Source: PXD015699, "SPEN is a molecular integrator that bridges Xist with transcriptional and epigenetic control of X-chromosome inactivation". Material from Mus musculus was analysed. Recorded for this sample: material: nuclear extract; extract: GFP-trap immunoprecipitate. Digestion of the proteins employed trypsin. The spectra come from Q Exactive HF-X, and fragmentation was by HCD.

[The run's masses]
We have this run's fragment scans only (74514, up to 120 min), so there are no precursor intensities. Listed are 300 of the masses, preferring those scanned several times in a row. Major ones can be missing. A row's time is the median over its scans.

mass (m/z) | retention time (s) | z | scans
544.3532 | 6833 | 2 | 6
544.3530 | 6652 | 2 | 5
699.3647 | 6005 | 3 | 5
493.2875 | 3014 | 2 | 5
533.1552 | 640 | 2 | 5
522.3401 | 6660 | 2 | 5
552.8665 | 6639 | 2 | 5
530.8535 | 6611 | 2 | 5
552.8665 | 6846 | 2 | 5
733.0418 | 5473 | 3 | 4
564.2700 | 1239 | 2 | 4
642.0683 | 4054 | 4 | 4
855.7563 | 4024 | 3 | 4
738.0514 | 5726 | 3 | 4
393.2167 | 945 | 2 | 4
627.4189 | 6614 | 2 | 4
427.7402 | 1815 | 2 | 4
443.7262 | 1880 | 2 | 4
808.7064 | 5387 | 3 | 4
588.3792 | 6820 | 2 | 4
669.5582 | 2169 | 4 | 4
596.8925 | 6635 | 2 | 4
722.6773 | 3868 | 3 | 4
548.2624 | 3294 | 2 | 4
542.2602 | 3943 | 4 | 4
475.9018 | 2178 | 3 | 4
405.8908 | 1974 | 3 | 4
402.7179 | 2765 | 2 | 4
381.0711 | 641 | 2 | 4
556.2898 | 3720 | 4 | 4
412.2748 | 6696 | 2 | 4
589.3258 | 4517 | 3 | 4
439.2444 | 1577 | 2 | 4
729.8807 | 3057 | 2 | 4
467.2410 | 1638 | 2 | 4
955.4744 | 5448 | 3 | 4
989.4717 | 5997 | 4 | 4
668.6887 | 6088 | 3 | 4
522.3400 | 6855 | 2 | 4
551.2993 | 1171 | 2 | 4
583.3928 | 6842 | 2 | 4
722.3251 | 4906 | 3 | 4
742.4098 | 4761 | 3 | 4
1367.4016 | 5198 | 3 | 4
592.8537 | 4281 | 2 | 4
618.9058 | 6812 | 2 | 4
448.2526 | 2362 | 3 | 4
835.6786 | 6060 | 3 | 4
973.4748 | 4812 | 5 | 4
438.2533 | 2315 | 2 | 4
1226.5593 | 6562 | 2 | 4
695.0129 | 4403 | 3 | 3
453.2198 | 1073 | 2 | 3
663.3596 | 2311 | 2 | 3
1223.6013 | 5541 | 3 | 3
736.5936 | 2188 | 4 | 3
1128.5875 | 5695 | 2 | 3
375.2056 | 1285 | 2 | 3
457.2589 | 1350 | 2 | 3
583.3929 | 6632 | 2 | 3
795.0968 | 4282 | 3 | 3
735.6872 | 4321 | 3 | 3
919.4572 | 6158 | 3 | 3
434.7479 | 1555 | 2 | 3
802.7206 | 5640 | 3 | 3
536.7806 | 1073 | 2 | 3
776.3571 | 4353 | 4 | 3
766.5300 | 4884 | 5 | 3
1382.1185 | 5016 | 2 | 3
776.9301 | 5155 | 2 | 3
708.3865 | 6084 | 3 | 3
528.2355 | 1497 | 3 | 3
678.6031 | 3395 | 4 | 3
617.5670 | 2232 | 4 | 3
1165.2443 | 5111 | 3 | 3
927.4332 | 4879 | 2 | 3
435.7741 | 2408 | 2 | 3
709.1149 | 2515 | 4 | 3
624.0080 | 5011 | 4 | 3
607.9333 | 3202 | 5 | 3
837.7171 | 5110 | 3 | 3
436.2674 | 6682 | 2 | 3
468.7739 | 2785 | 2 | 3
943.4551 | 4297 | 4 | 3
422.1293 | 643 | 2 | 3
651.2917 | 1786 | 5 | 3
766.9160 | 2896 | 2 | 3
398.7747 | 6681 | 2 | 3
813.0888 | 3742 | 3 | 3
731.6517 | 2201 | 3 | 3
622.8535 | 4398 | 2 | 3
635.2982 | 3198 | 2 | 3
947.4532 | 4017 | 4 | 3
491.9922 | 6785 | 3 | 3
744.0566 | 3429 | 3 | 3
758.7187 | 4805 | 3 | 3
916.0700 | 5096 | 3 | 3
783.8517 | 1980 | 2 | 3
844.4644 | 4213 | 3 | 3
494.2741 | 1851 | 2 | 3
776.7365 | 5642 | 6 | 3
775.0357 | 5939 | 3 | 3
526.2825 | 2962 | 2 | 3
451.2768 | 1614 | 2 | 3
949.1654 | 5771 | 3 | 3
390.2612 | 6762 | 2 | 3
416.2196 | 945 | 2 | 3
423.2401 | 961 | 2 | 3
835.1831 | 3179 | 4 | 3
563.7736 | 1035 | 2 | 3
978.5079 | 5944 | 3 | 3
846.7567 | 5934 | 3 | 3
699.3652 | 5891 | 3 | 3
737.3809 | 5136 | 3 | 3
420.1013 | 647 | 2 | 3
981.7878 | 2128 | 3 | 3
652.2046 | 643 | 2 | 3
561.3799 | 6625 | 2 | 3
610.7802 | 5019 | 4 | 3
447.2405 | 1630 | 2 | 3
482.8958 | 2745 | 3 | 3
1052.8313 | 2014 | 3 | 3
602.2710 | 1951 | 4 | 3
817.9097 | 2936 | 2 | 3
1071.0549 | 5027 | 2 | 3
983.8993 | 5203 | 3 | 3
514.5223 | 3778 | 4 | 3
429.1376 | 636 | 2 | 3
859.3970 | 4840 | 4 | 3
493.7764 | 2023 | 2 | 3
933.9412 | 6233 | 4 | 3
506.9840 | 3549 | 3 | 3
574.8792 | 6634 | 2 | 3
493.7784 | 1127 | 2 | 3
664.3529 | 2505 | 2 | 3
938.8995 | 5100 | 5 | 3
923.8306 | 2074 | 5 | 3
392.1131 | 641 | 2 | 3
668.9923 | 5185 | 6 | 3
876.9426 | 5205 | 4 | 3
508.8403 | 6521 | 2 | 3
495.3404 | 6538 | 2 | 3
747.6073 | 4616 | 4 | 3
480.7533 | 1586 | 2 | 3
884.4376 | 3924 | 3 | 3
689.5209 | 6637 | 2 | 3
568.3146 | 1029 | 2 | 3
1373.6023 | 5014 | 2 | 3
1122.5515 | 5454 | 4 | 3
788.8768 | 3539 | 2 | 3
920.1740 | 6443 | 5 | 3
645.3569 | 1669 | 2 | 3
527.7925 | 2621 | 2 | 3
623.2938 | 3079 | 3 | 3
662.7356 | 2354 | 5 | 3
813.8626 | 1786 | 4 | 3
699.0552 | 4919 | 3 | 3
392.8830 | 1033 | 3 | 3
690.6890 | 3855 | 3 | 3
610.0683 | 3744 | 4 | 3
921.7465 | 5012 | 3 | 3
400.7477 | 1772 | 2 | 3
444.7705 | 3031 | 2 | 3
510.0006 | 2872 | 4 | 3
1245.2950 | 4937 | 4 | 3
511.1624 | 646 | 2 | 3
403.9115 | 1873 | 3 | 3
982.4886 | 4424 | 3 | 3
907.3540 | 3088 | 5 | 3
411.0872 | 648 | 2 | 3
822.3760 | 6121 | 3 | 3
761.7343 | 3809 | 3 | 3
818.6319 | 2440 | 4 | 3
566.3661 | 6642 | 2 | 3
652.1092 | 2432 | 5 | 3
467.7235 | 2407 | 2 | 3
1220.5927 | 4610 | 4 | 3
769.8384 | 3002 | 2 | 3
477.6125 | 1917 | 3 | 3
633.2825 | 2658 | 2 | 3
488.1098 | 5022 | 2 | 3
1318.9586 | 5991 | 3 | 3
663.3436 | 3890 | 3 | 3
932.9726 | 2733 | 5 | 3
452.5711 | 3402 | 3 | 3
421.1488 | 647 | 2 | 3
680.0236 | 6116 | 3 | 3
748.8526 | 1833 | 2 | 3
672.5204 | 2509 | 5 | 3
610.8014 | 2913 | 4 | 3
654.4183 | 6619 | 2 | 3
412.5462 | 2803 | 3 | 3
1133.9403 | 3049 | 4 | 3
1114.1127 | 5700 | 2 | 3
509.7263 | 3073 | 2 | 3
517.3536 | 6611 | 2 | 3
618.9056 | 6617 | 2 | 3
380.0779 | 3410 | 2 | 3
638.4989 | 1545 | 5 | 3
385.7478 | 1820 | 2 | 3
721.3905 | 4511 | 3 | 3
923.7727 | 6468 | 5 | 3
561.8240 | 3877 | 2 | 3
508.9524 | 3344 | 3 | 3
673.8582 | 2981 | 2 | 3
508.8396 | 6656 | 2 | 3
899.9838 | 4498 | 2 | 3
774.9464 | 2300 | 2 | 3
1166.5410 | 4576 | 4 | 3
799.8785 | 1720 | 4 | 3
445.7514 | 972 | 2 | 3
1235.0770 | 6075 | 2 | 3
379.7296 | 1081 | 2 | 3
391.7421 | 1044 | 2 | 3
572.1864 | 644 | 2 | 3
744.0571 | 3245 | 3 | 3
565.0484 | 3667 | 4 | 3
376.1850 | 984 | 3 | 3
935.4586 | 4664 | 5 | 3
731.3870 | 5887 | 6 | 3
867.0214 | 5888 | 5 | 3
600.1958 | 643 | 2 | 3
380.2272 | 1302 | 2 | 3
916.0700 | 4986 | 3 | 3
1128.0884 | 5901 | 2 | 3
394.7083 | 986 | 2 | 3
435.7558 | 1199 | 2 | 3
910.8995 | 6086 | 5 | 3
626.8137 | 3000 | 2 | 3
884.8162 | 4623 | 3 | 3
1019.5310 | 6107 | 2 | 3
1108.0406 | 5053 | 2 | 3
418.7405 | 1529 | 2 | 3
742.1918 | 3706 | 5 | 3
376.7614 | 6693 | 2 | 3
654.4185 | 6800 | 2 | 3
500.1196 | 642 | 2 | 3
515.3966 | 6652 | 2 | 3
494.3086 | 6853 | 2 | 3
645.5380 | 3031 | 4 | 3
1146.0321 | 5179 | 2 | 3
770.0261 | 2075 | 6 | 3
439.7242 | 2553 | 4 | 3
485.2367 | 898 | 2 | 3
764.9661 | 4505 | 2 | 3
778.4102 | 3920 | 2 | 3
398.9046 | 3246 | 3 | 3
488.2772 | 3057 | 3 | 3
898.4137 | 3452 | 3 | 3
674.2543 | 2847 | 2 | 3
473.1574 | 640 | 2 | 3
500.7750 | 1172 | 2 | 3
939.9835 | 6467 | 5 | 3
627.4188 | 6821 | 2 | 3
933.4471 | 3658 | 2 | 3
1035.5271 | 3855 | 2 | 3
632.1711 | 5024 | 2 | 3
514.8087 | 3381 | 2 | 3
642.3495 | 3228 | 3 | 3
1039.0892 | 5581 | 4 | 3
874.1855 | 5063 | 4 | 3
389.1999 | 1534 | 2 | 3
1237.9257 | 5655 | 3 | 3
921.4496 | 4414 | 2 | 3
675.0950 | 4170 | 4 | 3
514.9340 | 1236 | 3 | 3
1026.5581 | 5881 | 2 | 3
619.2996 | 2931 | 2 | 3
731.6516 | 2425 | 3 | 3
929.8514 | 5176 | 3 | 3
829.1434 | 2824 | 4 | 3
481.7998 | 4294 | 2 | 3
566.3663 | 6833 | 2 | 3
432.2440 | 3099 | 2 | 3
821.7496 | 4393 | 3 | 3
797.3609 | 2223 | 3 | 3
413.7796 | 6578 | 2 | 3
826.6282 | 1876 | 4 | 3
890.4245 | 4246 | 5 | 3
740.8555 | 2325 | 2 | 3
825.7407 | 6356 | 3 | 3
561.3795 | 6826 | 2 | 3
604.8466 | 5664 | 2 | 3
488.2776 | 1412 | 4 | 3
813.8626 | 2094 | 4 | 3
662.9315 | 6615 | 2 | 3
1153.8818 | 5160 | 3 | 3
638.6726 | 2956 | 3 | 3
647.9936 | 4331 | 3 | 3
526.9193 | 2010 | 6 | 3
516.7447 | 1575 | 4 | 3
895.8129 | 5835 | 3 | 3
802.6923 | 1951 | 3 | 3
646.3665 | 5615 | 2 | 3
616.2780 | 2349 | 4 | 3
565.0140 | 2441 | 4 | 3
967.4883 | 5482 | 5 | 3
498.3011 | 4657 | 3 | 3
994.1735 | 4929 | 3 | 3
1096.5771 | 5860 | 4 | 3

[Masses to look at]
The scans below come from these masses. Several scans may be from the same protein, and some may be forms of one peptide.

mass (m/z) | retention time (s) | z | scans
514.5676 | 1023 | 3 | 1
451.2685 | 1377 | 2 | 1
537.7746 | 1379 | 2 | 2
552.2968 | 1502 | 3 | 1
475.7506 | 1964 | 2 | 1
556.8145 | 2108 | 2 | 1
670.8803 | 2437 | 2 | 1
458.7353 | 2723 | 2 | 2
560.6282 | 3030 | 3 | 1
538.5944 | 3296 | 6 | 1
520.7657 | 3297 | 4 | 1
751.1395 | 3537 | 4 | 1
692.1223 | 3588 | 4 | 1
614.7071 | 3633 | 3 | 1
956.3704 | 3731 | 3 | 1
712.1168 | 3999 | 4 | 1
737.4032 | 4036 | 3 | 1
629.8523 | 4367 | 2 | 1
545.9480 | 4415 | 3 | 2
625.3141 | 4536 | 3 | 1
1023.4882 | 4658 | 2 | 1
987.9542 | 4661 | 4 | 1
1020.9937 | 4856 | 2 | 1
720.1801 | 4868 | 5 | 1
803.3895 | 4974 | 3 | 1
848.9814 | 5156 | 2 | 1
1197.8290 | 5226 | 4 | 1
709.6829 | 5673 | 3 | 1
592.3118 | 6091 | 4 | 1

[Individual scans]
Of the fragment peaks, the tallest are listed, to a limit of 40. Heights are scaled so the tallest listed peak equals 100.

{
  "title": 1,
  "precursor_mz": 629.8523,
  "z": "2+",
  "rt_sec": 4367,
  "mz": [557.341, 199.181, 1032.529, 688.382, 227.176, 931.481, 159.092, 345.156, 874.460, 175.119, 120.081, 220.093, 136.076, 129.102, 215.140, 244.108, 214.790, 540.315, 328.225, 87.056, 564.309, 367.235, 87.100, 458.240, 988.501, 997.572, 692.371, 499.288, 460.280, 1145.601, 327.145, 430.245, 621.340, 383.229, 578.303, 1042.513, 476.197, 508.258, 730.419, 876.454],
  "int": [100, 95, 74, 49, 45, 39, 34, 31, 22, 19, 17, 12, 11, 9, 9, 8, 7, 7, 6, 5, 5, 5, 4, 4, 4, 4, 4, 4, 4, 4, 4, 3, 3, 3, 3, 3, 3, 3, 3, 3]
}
Matches:
1) LLTGWMPTAIR	near certain
Source protein: Nuclear pore complex protein Nup160 (Nup160, Q9Z0W3)
Peaks accounted for:
557.34: y5
199.18: a2
1032.53: y9
688.38: y6
227.18: b2
931.48: y8
159.09: imm. W
345.16: int(TGW)
874.46: y7
175.12: y1
215.14: int(LT)
244.11: int(GW)
540.32: y5-NH3
328.23: b3
564.31: y10-H2O 2+
367.24: b4-H2O
458.24: int(LTGW)
327.15: int(TGW-H2O)
621.34: parent-NH3 2+
383.23: int(PTAI)
476.20: int(TGWM)
508.26: y9-NH3 2+

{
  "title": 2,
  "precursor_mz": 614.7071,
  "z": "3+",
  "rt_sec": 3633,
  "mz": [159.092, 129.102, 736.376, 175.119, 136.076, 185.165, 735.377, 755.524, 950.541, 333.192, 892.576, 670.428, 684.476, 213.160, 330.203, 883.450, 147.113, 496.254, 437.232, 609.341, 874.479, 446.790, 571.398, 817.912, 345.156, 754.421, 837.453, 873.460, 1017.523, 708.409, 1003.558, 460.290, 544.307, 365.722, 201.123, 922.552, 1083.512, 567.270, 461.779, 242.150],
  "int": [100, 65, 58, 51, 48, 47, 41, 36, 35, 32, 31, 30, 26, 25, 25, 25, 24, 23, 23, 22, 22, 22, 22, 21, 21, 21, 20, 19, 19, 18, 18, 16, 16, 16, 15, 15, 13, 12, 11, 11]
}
Matches:
1) LQEIRNPVHAIGLLIR	very likely
Source protein: Nuclear pore complex protein Nup160 (Nup160, Q9Z0W3)
Peaks accounted for:
175.12: y1
950.54: b8
892.58: y8
684.48: y6
446.79: y8 2+
571.40: y5
754.42: b6
544.31: b9 2+
922.55: a8
242.15: b2

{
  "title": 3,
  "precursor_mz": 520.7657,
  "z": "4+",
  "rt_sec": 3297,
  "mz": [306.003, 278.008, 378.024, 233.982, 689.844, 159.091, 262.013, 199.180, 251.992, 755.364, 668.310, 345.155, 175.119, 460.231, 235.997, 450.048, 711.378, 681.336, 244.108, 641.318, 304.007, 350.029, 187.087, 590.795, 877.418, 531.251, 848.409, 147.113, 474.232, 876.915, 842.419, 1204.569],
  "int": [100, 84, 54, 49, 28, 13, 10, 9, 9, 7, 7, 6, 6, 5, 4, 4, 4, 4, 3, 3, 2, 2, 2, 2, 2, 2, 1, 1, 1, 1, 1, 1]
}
Matches:
1) LLTGWMPTAIRGDHGPSDR	near certain
Source protein: Nuclear pore complex protein Nup160 (Nup160, Q9Z0W3)
Peaks accounted for:
689.84: y13 2+
159.09: imm. W
199.18: a2
755.36: y14 2+
668.31: y6
345.16: int(TGW)
175.12: y1
460.23: y13 3+
681.34: y13-NH3 2+
641.32: y12 2+
590.80: y11 2+
877.42: y16 2+ M+1
531.25: y5
848.41: y15 2+
474.23: y4
876.92: y16 2+

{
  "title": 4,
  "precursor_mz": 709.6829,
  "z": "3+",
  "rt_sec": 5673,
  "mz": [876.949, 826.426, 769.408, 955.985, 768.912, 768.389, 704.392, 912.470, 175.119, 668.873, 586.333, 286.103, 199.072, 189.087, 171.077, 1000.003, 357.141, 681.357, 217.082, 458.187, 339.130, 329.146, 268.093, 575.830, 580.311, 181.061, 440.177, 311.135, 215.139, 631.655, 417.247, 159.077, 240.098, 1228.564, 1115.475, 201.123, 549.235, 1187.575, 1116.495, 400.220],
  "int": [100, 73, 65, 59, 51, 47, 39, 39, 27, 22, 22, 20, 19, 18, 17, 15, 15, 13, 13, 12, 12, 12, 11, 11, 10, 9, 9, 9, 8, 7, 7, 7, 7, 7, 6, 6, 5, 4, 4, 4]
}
Matches:
1) ESSATDEAWRLLSTYLER	near certain
Source protein: Nuclear pore complex protein Nup160 (Nup160, Q9Z0W3)
Peaks accounted for:
876.95: y14 2+
826.43: y13 2+
769.41: y12 2+ M+1
955.99: y16 2+
768.91: y12 2+
768.39: y6
704.39: y11 2+
912.47: y15 2+
175.12: y1
668.87: y10 2+
286.10: b3-H2O
199.07: b2-H2O
189.09: a2
357.14: b4-H2O
681.36: y5
217.08: b2
458.19: b5-H2O
575.83: y9 2+
580.31: y4
417.25: y3
159.08: int(SA)
1228.56: b11-H2O
1115.48: b10-H2O
201.12: int(LS)
400.22: y3-NH3

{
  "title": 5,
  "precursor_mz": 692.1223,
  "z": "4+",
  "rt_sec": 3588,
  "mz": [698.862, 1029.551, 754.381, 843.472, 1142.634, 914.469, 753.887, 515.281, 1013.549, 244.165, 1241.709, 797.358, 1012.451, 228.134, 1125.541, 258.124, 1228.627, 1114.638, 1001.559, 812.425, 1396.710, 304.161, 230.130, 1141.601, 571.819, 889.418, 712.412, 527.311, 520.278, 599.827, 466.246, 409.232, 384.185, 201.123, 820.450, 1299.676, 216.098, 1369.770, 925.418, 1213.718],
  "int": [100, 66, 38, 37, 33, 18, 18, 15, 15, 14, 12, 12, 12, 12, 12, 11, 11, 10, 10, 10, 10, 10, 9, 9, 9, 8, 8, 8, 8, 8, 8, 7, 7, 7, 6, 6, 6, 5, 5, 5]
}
Matches:
1) LIRPEYAWIVQPASGAVSDRPGASPK	near certain
Source protein: Nuclear pore complex protein Nup160 (Nup160, Q9Z0W3)
Peaks accounted for:
698.86: y15 2+
1029.55: b8
754.38: y16-NH3 2+
843.47: b7
1142.63: b9
914.47: y9
753.89: y16-H2O 2+
515.28: b8 2+
1013.55: y10
244.17: y2
1241.71: b10
228.13: int(VQ)
258.12: int(AW)
1228.63: y13
1114.64: a9
1001.56: a8
812.43: y17 2+
1396.71: y15
230.13: y5 2+
1141.60: y12
571.82: b9 2+
712.41: y7
466.25: y15 3+
384.19: int(QPAS)
1299.68: y14
216.10: int(ASG)
1369.77: b11

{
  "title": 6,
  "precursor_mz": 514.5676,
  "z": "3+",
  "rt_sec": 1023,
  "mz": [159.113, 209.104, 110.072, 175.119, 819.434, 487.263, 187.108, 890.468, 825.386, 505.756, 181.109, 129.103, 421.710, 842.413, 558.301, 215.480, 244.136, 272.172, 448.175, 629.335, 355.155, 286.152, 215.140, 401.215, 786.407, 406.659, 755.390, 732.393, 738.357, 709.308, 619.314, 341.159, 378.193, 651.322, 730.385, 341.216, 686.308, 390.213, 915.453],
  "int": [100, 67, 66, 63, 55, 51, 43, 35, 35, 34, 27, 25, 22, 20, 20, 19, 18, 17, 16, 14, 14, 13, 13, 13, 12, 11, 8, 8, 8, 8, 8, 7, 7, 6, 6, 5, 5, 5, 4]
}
Matches:
1) RNHDGECTAAPTNR	near certain
Source protein: Nuclear pore complex protein Nup160 (Nup160, Q9Z0W3)
Peaks accounted for:
110.07: imm. H
175.12: y1
487.26: y4
558.30: y5
244.14: y4 2+
448.18: b8-H2O 2+
629.34: y6
355.16: b6 2+
406.66: b7 2+
709.31: b6
730.39: y7
390.21: y3

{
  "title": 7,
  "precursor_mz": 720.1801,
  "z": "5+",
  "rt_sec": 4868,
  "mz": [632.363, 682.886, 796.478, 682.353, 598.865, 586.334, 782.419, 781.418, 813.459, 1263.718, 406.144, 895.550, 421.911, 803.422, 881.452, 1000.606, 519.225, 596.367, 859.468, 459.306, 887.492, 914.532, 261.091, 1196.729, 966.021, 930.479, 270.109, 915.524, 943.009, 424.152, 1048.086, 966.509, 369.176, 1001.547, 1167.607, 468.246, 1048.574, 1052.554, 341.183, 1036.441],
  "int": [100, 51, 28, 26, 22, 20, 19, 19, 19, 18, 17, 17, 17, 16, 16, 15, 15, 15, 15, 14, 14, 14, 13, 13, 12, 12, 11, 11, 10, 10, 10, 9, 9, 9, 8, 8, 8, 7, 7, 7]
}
Matches:
1) EMYLAEQVTNNLKELTQQVTPGDVVSIHGVRK	very likely
Source protein: Bromodomain-containing protein 7 (Brd7, O88665)
Peaks accounted for:
632.36: y12 2+
682.89: y13 2+
796.48: y7
1263.72: y12
406.14: b3-H2O
895.55: y8
421.91: y12 3+
519.23: b4-H2O
596.37: y5
459.31: y4
261.09: b2
270.11: int(PGD)
424.15: b3
369.18: int(PGDV)
468.25: int(PGDVV)

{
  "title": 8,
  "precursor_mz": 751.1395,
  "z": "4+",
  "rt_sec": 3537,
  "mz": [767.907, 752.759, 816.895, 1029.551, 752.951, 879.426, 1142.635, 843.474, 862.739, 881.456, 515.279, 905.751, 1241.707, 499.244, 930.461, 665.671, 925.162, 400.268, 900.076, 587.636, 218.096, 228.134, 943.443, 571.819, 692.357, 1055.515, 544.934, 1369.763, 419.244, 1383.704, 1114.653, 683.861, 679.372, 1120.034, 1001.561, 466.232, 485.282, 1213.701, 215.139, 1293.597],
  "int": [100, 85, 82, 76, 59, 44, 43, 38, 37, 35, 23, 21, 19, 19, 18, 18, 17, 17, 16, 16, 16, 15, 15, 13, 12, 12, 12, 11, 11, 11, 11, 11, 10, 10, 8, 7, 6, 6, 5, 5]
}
Against scan 5, the neutral mass is about 236.07 Da heavier. Shared peaks include scan 5's b7, b8, b8 2+, b9, b9 2+, b10 and b11. Shifted by that mass, divided by the ion's charge: scan 5's y15 2+ to 816.90 (y16 2+ here), y15 3+ to 544.93 (y16 3+ here), y17 2+ to 930.46 (y18 2+ here).
Matches:
1) LIRPEYAWIVQPASGAVSDRPGAS[Phospho]PKR	toss-up
2) LIRPEYAWIVQPAS[Phospho]GAVSDRPGASPKR	long shot
3) LIRPEYAWIVQPASGAVS[Phospho]DRPGASPKR	long shot
Source protein: Nuclear pore complex protein Nup160 (Nup160, Q9Z0W3)
Peaks accounted for, taking the likeliest candidate:
767.91: y16-H3PO4 2+
816.90: y16 2+
1029.55: b8
1142.64: b9
843.47: b7
515.28: b8 2+
1241.71: b10
930.46: y18 2+
400.27: y3
228.13: int(VQ)
571.82: b9 2+
544.93: y16 3+
1369.76: b11
683.86: y14-H3PO4 2+
1001.56: a8
466.23: y8-NH3 2+

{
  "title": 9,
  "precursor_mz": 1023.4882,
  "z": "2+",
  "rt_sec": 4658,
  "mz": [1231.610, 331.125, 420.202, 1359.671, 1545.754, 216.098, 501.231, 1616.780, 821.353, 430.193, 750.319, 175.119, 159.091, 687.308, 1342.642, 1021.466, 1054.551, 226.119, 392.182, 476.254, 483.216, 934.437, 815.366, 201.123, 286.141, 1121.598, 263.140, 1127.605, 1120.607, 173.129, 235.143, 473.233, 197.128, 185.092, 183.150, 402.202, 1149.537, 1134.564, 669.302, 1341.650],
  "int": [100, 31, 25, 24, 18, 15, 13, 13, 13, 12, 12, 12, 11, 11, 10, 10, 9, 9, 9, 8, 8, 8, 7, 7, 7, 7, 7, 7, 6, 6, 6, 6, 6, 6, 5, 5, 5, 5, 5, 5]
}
Matches:
1) SQDVAWQPLSLAGSADGMGR	near certain
Source protein: Ubiquitin carboxyl-terminal hydrolase 54 (Usp54, Q8BL06)
Peaks accounted for:
1231.61: y13
331.13: b3
420.20: y4
1359.67: y14
1545.75: y15
216.10: b2
501.23: b5
1616.78: y16
821.35: y9
430.19: b4
750.32: y8
175.12: y1
159.09: imm. W
687.31: b6
1342.64: y14-NH3
1021.47: y11
226.12: int(QP)
483.22: b5-H2O
934.44: y10
815.37: b7
201.12: int(LS)
286.14: int(DVA)
173.13: int(LS-CO)
473.23: a5
402.20: a4
1134.56: y12
669.30: b6-H2O
1341.65: y14-H2O

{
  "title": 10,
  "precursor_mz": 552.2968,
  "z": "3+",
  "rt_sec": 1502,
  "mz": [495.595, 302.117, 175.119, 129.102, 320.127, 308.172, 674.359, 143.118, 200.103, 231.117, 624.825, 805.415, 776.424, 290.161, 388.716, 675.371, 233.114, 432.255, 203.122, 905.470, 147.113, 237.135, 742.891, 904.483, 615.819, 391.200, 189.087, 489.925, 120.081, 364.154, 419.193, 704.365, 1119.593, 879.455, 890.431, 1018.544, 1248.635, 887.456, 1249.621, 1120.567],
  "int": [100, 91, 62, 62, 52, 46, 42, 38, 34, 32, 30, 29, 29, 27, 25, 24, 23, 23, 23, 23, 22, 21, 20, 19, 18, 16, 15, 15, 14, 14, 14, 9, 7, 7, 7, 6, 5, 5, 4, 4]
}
Matches:
1) GIHVETLETDKKER	near certain
Source protein: Poly(A)-specific ribonuclease PARN (Parn, Q8VDG3)
Peaks accounted for:
495.60: y12 3+
175.12: y1
308.17: b3
674.36: y11 2+
143.12: a2
624.83: y10 2+
776.42: y6
290.16: b3-H2O
388.72: y6 2+
675.37: y5
432.26: y3
905.47: y7
237.14: int(HV)
742.89: y12 2+
615.82: y10-H2O 2+
1119.59: y9
879.46: b8
1018.54: y8
1248.64: y10
887.46: y7-H2O

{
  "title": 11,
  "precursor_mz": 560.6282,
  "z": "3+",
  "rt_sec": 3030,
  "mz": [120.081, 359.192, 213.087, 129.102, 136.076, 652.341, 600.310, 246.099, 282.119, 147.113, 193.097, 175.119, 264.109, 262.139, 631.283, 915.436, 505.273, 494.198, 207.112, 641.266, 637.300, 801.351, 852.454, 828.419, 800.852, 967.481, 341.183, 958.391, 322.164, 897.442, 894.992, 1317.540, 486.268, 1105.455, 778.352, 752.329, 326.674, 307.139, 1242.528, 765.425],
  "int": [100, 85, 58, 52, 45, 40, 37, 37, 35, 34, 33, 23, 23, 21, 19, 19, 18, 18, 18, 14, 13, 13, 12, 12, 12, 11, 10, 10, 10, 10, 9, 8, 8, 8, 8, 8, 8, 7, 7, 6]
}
Matches:
1) RESLNIDSIFSKDR	near certain
Source protein: Ubiquitin carboxyl-terminal hydrolase 54 (Usp54, Q8BL06)
Peaks accounted for:
120.08: imm. F
652.34: y5
600.31: b5
175.12: y1
505.27: y4
852.45: y7
828.42: b7
967.48: y8
897.44: b8-H2O
486.27: b4
326.67: y5 2+
765.43: y6

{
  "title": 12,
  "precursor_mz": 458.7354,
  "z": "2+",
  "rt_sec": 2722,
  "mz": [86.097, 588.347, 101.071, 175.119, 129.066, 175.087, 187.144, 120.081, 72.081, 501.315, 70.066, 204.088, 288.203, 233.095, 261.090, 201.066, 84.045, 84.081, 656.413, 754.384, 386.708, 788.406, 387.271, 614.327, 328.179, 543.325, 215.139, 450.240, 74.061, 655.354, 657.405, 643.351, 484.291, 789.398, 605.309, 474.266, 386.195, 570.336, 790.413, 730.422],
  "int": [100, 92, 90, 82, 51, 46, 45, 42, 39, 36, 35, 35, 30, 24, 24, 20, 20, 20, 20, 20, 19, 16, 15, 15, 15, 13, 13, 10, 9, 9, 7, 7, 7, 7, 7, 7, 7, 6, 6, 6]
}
Matches: not identified

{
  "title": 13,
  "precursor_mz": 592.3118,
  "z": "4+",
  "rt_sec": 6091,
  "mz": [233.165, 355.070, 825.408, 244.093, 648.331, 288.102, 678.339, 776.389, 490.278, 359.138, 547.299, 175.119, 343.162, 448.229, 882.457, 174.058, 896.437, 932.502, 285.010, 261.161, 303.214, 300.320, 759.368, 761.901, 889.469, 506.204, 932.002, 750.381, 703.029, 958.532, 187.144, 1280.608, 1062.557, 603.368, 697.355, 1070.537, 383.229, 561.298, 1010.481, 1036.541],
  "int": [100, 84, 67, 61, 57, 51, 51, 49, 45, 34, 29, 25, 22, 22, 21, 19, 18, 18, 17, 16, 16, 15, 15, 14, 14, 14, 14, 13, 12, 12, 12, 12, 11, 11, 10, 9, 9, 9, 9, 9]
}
Matches:
1) FIDQVIEKIEDFLQSEEKR	near certain
Source protein: Poly(A)-specific ribonuclease PARN (Parn, Q8VDG3)
Peaks accounted for:
233.17: a2
648.33: y5
776.39: y6
175.12: y1
343.16: int(DQV)
882.46: y14 2+
932.50: y15 2+ M+1
261.16: b2
303.21: y2
759.37: y6-NH3
889.47: y7
932.00: y15 2+
1280.61: y10
697.36: y11 2+
561.30: y4
1036.54: y8

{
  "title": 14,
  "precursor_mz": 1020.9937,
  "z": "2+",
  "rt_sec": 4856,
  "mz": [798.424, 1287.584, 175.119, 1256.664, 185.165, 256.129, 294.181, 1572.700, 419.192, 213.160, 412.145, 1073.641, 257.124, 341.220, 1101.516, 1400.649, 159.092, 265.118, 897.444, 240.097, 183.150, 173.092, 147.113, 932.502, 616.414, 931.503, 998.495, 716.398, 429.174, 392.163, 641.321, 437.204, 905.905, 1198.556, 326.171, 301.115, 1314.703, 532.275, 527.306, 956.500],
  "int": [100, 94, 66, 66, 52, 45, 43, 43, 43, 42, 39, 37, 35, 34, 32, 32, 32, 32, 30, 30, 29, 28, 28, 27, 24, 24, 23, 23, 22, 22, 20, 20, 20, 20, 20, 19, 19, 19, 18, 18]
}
Matches:
1) VLQQGDIGECAEPYMIFK	near certain
Source protein: Dedicator of cytokinesis protein 7 (Dock7, Q8R1A4)
Peaks accounted for:
798.42: y6
1287.58: y11
185.17: a2
294.18: y2
1572.70: y14
213.16: b2
257.12: int(QQ)
341.22: b3
1101.52: y9
1400.65: y12
147.11: y1
998.50: y8
429.17: int(QQGD)
392.16: int(PYM)
641.32: b6
905.91: y16-H2O 2+
301.12: int(QGD)

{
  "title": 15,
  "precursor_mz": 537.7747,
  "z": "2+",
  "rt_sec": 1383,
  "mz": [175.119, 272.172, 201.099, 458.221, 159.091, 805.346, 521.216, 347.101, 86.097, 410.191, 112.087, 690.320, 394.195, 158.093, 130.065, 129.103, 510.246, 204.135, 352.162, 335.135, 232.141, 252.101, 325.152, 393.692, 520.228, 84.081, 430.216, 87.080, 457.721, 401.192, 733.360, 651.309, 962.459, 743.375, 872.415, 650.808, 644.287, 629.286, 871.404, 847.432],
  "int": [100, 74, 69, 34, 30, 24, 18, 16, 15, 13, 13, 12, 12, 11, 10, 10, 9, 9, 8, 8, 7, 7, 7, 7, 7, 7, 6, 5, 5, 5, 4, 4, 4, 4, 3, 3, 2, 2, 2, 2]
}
Matches: no confident match

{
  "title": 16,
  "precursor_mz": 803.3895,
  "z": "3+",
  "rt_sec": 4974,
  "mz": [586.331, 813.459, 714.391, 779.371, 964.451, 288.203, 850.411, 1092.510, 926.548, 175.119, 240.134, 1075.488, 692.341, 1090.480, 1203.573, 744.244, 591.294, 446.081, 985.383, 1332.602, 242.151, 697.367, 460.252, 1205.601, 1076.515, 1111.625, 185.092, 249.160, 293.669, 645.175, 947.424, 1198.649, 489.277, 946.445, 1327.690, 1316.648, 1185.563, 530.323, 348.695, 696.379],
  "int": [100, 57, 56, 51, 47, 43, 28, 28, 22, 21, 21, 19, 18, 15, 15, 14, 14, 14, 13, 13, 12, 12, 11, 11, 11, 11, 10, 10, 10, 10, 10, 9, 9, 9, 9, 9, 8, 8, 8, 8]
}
Matches:
1) EKPSPSMFGELLQNASTMGDLR	near certain
Source protein: Ubiquitin carboxyl-terminal hydrolase 54 (Usp54, Q8BL06)
Peaks accounted for:
779.37: y7
964.45: y9
288.20: y2
850.41: y8
1092.51: y10
175.12: y1
240.13: b2-H2O
1075.49: y10-NH3
692.34: y6
1090.48: b10
1203.57: b11
591.29: y5
242.15: int(LQ)
460.25: y4
1205.60: y11
185.09: int(PS)
947.42: y9-NH3
946.45: y9-H2O
1316.65: b12
1185.56: b11-H2O

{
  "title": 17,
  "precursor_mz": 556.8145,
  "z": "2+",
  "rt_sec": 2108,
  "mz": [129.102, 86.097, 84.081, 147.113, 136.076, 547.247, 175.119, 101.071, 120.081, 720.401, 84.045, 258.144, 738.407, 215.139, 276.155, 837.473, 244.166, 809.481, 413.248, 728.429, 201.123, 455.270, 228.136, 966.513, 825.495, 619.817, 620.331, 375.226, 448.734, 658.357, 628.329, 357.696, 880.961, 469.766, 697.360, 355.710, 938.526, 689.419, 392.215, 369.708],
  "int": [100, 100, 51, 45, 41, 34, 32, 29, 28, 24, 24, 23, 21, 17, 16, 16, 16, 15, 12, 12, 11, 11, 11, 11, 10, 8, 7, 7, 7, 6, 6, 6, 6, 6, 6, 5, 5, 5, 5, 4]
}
Matches:
1) ARNLPWVEK	near certain
Source protein: Replication factor C subunit 5 (Rfc5, Q9D0F6)
Peaks accounted for:
129.10: y1-H2O
86.10: imm. L/I
84.08: imm. K-NH3
147.11: y1
720.40: b6-H2O
84.05: imm. E-H2O
258.14: y2-H2O
738.41: b6
276.16: y2
837.47: b7
809.48: a7
455.27: b4
228.14: b4 2+
966.51: b8
375.23: y3
658.36: y5
938.53: a8
369.71: b6 2+

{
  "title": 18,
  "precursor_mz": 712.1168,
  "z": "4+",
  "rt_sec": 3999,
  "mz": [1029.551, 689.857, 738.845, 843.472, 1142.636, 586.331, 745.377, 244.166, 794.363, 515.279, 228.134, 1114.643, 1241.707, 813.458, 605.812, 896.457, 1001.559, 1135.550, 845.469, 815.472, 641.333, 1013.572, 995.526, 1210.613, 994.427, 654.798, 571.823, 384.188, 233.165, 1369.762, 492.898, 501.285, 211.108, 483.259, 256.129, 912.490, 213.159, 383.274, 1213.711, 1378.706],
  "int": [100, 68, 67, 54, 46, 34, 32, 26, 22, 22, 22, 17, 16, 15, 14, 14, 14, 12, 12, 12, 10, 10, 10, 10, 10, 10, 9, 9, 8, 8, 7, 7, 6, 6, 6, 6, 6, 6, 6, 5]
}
Compared with scan 5, this peptide measures about 79.98 Da heavier. Shared peaks include scan 5's b7, b8, b8 2+, b9, b9 2+, b10, b11 and y2. Moved by the same mass, divided by the ion's charge: that scan's y9 to 994.43, y15 2+ to 738.85, y15 3+ to 492.90.
Matches:
1) LIRPEYAWIVQPASGAVSDRPGAS[Phospho]PK	likely
2) LIRPEYAWIVQPASGAVS[Phospho]DRPGASPK	long shot
Source protein: Nuclear pore complex protein Nup160 (Nup160, Q9Z0W3)
Peaks accounted for, taking the likeliest candidate:
1029.55: b8
689.86: y15-H3PO4 2+
738.85: y15 2+
843.47: b7
1142.64: b9
244.17: y2
794.36: y16-NH3 2+
515.28: b8 2+
228.13: int(VQ)
1114.64: a9
1241.71: b10
605.81: y13-H3PO4 2+
896.46: y9-H3PO4
1001.56: a8
815.47: a7
641.33: y14-H3PO4 2+
995.53: y10-H3PO4
1210.61: y13-H3PO4
994.43: y9
654.80: y13 2+
571.82: b9 2+
384.19: int(QPAS)
1369.76: b11
492.90: y15 3+
483.26: int(PASGAV)
256.13: int(PAS)
213.16: int(IV)
383.27: b3
1213.71: a10
1378.71: y15-H3PO4

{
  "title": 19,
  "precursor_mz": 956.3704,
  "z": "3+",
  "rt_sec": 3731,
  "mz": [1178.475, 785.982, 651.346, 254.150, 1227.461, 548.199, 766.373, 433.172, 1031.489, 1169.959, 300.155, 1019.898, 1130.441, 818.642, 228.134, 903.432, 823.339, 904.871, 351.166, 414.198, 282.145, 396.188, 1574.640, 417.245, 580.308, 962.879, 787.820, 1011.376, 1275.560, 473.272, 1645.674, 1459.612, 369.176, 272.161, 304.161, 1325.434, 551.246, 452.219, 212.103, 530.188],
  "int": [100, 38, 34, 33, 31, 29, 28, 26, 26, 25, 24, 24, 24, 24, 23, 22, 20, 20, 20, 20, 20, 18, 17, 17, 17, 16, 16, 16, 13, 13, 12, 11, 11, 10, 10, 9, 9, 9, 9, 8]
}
Matches:
1) EGINPGYDDYADS[Phospho]DEDQHDAYLER	very likely
Source protein: FACT complex subunit SSRP1 (Ssrp1, Q08943)
Peaks accounted for:
651.35: y5
1227.46: y20 2+
548.20: int(PGYDD)
766.37: y6
433.17: int(PGYD)
1031.49: y8
300.16: b3
1019.90: y17-H3PO4 2+
228.13: int(IN)
903.43: y7
823.34: y14-H3PO4 2+
904.87: y15-H3PO4 2+
414.20: b4
282.15: b3-H2O
396.19: b4-H2O
1574.64: y13-H3PO4
417.25: y3
580.31: y4
787.82: y13-H3PO4 2+
1011.38: y16 2+
1275.56: y10
1645.67: y14-H3PO4
1459.61: y12-H3PO4
272.16: a3
304.16: y2
551.25: b6-NH3
452.22: y7 2+
212.10: int(NP)

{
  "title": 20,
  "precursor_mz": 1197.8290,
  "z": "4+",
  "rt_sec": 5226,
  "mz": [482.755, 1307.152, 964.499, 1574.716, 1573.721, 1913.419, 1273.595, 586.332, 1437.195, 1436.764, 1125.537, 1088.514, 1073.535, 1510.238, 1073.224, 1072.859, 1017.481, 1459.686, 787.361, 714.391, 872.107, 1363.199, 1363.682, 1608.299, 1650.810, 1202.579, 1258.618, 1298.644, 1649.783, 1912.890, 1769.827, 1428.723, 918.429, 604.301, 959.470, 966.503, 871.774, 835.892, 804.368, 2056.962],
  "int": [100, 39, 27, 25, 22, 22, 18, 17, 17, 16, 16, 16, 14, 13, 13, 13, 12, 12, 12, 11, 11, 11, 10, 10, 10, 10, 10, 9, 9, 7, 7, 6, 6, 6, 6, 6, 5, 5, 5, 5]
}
Matches:
1) YINFEHNVAGQWNPVFMQPLPEEEIVIRDDQDPREMYLR	very likely
Source protein: Nuclear pore complex protein Nup160 (Nup160, Q9Z0W3)
Peaks accounted for:
482.76: y7 2+
1307.15: y21 2+
964.50: y7
1574.72: b13 M+1
1573.72: b13
1273.60: b11
1088.51: b9
1510.24: y24 2+
1017.48: b8
1459.69: b12
787.36: b13 2+
872.11: y21 3+ M+1
1608.30: y26 2+
1258.62: y20 2+
1298.64: y21-NH3 2+
1912.89: b32 2+
1769.83: b15
604.30: y9 2+
871.77: y21 3+
835.89: b14 2+
804.37: b6

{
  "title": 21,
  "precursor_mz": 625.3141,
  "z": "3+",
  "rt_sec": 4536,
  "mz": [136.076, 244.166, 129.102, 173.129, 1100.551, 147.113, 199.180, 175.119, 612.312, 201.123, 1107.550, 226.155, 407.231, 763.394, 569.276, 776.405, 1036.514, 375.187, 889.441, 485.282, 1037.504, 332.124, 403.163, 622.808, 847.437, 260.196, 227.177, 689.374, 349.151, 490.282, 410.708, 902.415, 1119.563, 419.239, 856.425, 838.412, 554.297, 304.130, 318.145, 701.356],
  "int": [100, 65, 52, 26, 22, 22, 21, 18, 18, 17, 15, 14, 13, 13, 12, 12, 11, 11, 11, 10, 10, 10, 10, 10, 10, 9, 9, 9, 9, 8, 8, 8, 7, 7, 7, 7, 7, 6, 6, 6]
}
Matches:
1) QGYPALHAFSTFFYPK	near certain
Source protein: Sentrin-specific protease 2 (Senp2, Q91ZX6)
Peaks accounted for:
136.08: imm. Y
244.17: y2
129.10: y1-H2O
147.11: y1
612.31: b6-H2O
1107.55: y9
226.16: y2-H2O
407.23: y3
763.39: y13 2+
1036.51: y8
375.19: b7-H2O 2+
889.44: y7
332.12: b3-NH3
622.81: y10 2+
349.15: b3
410.71: b8-H2O 2+
419.24: int(PALH)
554.30: y4
318.15: int(GYP)

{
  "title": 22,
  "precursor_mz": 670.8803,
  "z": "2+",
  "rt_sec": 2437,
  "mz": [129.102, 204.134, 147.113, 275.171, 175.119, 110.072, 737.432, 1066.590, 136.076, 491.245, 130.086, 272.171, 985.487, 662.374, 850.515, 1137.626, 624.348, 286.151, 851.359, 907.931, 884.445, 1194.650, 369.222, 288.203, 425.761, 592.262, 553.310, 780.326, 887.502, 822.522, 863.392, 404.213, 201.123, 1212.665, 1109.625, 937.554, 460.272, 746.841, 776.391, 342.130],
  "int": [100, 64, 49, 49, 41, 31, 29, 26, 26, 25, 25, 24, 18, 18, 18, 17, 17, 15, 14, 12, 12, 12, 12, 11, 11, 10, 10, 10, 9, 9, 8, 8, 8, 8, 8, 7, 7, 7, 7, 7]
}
Matches:
1) REPAVALLSEAGK	likely
Peaks accounted for:
129.10: y1-H2O
204.13: y2
147.11: y1
275.17: y3
737.43: b7
1066.59: b10
491.25: y5
130.09: y1-NH3
662.37: parent-NH3 2+
850.52: b8
1137.63: b11
624.35: b6
286.15: b2
1194.65: b12
369.22: b7 2+
425.76: b8 2+
553.31: b5
822.52: a8
404.21: y4
201.12: int(LS)
1109.63: a11
937.55: b9
460.27: b9-H2O 2+

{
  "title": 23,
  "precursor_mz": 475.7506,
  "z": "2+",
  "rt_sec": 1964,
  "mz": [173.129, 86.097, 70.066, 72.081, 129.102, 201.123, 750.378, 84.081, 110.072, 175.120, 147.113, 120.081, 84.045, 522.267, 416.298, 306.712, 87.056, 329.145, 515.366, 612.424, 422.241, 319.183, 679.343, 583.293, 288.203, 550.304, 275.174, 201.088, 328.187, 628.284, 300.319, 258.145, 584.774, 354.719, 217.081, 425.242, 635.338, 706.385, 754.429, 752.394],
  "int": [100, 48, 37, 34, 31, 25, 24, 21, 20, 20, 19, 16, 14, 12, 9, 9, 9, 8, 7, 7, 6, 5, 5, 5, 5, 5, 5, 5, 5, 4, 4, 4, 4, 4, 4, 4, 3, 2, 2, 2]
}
Matches:
1) SLAEQFQK	near certain
Source protein: Ubiquitin carboxyl-terminal hydrolase 54 (Usp54, Q8BL06)
Peaks accounted for:
173.13: a2
86.10: imm. L/I
129.10: y1-H2O
201.12: b2
750.38: y6
84.08: imm. K-NH3
147.11: y1
120.08: imm. F
84.05: imm. E-H2O
329.15: int(AEQ)
422.24: y3
679.34: y5
550.30: y4
275.17: y2
201.09: int(AE)
258.15: y2-NH3

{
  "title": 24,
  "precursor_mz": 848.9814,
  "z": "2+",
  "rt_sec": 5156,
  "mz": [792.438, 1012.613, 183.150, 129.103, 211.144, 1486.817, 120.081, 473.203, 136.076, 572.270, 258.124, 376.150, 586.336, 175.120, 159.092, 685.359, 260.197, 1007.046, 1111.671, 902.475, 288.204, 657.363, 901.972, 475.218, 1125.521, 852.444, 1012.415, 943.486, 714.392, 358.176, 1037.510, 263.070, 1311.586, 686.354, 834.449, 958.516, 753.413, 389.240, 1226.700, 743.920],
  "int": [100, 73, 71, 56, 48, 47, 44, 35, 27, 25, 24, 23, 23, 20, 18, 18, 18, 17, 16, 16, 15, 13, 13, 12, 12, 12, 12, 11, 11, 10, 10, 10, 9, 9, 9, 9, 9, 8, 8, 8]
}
Matches:
1) LPPYDVPGIASVVELK	very likely
Source protein: Nuclear pore complex protein Nup160 (Nup160, Q9Z0W3)
Peaks accounted for:
792.44: y15 2+
1012.61: y10
183.15: a2
129.10: y1-H2O
211.14: b2
1486.82: y14
473.20: int(PPYD)
136.08: imm. Y
572.27: int(PPYDV)
376.15: int(PYD)
685.36: b6
260.20: y2
1111.67: y11
657.36: a6
475.22: int(PYDV)
358.18: int(PPY)
389.24: y3
1226.70: y12

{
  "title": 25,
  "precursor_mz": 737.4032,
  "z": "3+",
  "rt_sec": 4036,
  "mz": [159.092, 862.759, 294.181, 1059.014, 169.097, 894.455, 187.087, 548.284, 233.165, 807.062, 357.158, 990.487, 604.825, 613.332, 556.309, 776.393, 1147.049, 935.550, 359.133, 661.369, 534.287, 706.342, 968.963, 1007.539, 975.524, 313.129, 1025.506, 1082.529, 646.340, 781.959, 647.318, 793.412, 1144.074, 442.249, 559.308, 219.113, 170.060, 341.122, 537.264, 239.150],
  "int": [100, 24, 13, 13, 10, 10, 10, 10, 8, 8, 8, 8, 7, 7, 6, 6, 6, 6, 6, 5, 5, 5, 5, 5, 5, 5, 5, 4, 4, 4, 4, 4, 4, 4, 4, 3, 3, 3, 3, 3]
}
Matches:
1) FISEDRLPHLLLYGPPGTGK	very likely
Source protein: Replication factor C subunit 5 (Rfc5, Q9D0F6)
Peaks accounted for:
548.28: b9 2+
233.17: a2
604.83: b10 2+
613.33: y7
556.31: y6
776.39: y8
661.37: b11 2+
975.52: y18 2+
Probably mixed in: FASYLTFSPSEVK, charge 2, m/z 738.37; its peaks: b2 219.11, y5 559.31, y6 646.34, y7 793.41, y8 894.46, y9 1007.54

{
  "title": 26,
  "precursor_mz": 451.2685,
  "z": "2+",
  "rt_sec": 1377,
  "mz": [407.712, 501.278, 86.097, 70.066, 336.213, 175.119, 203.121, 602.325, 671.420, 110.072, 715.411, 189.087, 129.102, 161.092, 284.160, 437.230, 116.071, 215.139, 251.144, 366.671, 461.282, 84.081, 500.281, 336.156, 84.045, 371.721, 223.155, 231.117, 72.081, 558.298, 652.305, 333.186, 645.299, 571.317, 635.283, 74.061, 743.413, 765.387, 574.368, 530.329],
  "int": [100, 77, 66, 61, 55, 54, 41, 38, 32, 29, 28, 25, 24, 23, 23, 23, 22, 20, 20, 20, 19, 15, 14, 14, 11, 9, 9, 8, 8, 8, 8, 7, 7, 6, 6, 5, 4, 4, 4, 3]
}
Matches:
1) MVPIKGTR	near certain
Source protein: Zinc finger protein Pegasus (Ikzf5, Q8BU00)
Peaks accounted for:
86.10: imm. L/I
70.07: imm. P
336.21: y6 2+
175.12: y1
203.12: a2
671.42: y6
461.28: y4
84.08: imm. K-NH3
231.12: b2
72.08: imm. V
333.19: y3
74.06: imm. T
574.37: y5

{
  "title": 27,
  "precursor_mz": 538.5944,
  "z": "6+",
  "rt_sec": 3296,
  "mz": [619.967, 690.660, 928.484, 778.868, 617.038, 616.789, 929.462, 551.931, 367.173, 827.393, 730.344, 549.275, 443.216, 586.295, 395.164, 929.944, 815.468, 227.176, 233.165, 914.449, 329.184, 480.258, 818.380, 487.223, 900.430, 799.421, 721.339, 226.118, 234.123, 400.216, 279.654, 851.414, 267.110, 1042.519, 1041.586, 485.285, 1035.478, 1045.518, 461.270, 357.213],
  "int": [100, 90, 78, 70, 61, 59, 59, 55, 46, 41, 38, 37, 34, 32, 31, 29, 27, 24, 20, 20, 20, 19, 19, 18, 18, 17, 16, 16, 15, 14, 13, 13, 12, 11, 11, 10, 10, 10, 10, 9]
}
Matches: unidentified

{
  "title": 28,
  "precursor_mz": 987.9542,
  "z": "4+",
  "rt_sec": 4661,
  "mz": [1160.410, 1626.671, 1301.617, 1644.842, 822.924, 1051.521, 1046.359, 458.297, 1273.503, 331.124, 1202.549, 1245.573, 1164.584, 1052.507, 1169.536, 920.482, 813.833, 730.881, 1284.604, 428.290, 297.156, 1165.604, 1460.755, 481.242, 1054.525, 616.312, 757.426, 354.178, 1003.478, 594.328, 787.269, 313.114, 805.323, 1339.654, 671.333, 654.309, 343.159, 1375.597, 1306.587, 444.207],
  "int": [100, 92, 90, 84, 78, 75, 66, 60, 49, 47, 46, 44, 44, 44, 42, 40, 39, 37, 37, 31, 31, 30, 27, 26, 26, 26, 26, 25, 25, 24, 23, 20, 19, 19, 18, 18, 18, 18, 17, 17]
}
Matches:
1) NTDLNLLEWTHYSMKPHEIPQQLNGSD[Dehydrated]CGM[Oxidation]FTCK	long shot
2) NTDLNLLEWTHYSMKPHEIPQQLNGS[Dehydrated]DCGM[Oxidation]FTCK	long shot
3) NTDLNLLEWTHYSMKPHEIPQQLNGSDCGM[Oxidation]FT[Dehydrated]CK	long shot
Source protein: Sentrin-specific protease 2 (Senp2, Q91ZX6), if the peptide is right
Peaks accounted for, taking the likeliest candidate:
1160.41: y11
1626.67: y15
1046.36: y10
1273.50: y12
331.12: b3
813.83: y15 2+
354.18: int(PQQ)
313.11: b3-H2O
805.32: y15-NH3 2+
671.33: b6
654.31: b6-NH3
343.16: int(DLN)
1306.59: y23 2+
444.21: b4

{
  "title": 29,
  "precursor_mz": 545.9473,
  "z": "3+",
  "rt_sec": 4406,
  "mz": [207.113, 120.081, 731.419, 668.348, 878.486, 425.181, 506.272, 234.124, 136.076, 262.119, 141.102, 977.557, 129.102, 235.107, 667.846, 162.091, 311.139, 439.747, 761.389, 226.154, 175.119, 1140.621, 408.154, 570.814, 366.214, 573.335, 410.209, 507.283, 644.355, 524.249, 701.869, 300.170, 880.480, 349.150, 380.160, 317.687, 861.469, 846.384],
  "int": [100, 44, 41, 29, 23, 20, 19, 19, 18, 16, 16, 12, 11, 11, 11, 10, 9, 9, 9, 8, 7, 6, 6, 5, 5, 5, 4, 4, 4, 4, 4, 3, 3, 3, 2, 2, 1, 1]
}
Matches:
1) SFNFYVFPKPFSR	near certain
Source protein: Poly(A)-specific ribonuclease PARN (Parn, Q8VDG3)
Peaks accounted for:
207.11: a2
120.08: imm. F
731.42: y6
878.49: y7
425.18: int(NFY)
506.27: y4
234.12: int(FN-CO)
136.08: imm. Y
262.12: int(FN)
977.56: y8
235.11: b2
311.14: int(FY)
439.75: y7 2+
226.15: int(PK)
175.12: y1
1140.62: y9
570.81: y9 2+
366.21: y6 2+
410.21: int(FYV)
524.25: int(NFYV)
349.15: b3
317.69: y5 2+
861.47: y7-NH3

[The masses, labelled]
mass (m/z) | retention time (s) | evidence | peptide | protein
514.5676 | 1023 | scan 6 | RNHDGECTAAPTNR | Nup160
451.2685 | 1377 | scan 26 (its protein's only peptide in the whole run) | MVPIKGTR | Ikzf5 (rests on one peptide)
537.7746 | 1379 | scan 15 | unlabelled | -
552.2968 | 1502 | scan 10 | GIHVETLETDKKER | Parn
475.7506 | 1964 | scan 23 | SLAEQFQK | Usp54
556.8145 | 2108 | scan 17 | ARNLPWVEK | Rfc5
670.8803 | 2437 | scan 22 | REPAVALLSEAGK (uncertain) | -
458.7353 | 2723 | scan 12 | unlabelled | -
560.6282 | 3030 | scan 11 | RESLNIDSIFSKDR | Usp54
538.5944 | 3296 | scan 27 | unlabelled | -
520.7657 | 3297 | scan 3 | LLTGWMPTAIRGDHGPSDR | Nup160
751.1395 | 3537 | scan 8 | LIRPEYAWIVQPASGAVSDRPGAS[Phospho]PKR (site uncertain) | Nup160
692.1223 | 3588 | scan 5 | LIRPEYAWIVQPASGAVSDRPGASPK | Nup160
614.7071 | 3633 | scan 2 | LQEIRNPVHAIGLLIR | Nup160
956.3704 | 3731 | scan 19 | EGINPGYDDYADS[Phospho]DEDQHDAYLER | Ssrp1
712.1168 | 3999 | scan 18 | LIRPEYAWIVQPASGAVSDRPGAS[Phospho]PK (site uncertain) | Nup160
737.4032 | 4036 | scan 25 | FISEDRLPHLLLYGPPGTGK | Rfc5
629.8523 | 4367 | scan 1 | LLTGWMPTAIR | Nup160
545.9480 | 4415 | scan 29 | SFNFYVFPKPFSR | Parn
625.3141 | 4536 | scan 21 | QGYPALHAFSTFFYPK | Senp2
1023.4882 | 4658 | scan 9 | SQDVAWQPLSLAGSADGMGR | Usp54
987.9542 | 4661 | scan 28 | NTDLNLLEWTHYSMKPHEIPQQLNGSD[Dehydrated]CGM[Oxidation]FTCK (only a guess) | Senp2, if the peptide is right
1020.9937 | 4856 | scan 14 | VLQQGDIGECAEPYMIFK | Dock7
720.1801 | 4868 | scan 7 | EMYLAEQVTNNLKELTQQVTPGDVVSIHGVRK | Brd7
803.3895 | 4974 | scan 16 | EKPSPSMFGELLQNASTMGDLR | Usp54
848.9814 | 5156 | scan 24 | LPPYDVPGIASVVELK | Nup160
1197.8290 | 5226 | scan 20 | YINFEHNVAGQWNPVFMQPLPEEEIVIRDDQDPREMYLR | Nup160
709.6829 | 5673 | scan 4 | ESSATDEAWRLLSTYLER | Nup160
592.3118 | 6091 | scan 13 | FIDQVIEKIEDFLQSEEKR | Parn

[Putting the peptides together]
- Scans 1, 2, 3, 4, 5, 6, 8, 18, 20 and 24: 9 peptides of Nuclear pore complex protein Nup160 (Nup160, Q9Z0W3). These scans cover residues 209-224, 232-250, 387-425, 628-643, 1100-1139 and 1247-1264 of its 1402 residues.
- Scans 9, 11, 16 and 23: 4 peptides of Ubiquitin carboxyl-terminal hydrolase 54 (Usp54, Q8BL06). These scans cover residues 202-223, 522-535, 1080-1087 and 1289-1308 of its 1588 residues.
- Scans 10, 13 and 29: 3 peptides of Poly(A)-specific ribonuclease PARN (Parn, Q8VDG3). These scans cover residues 87-99, 173-191 and 217-230 of its 624 residues.
- Scans 17 and 25: 2 peptides of Replication factor C subunit 5 (Rfc5, Q9D0F6). These scans cover residues 16-24 and 46-65 of its 339 residues.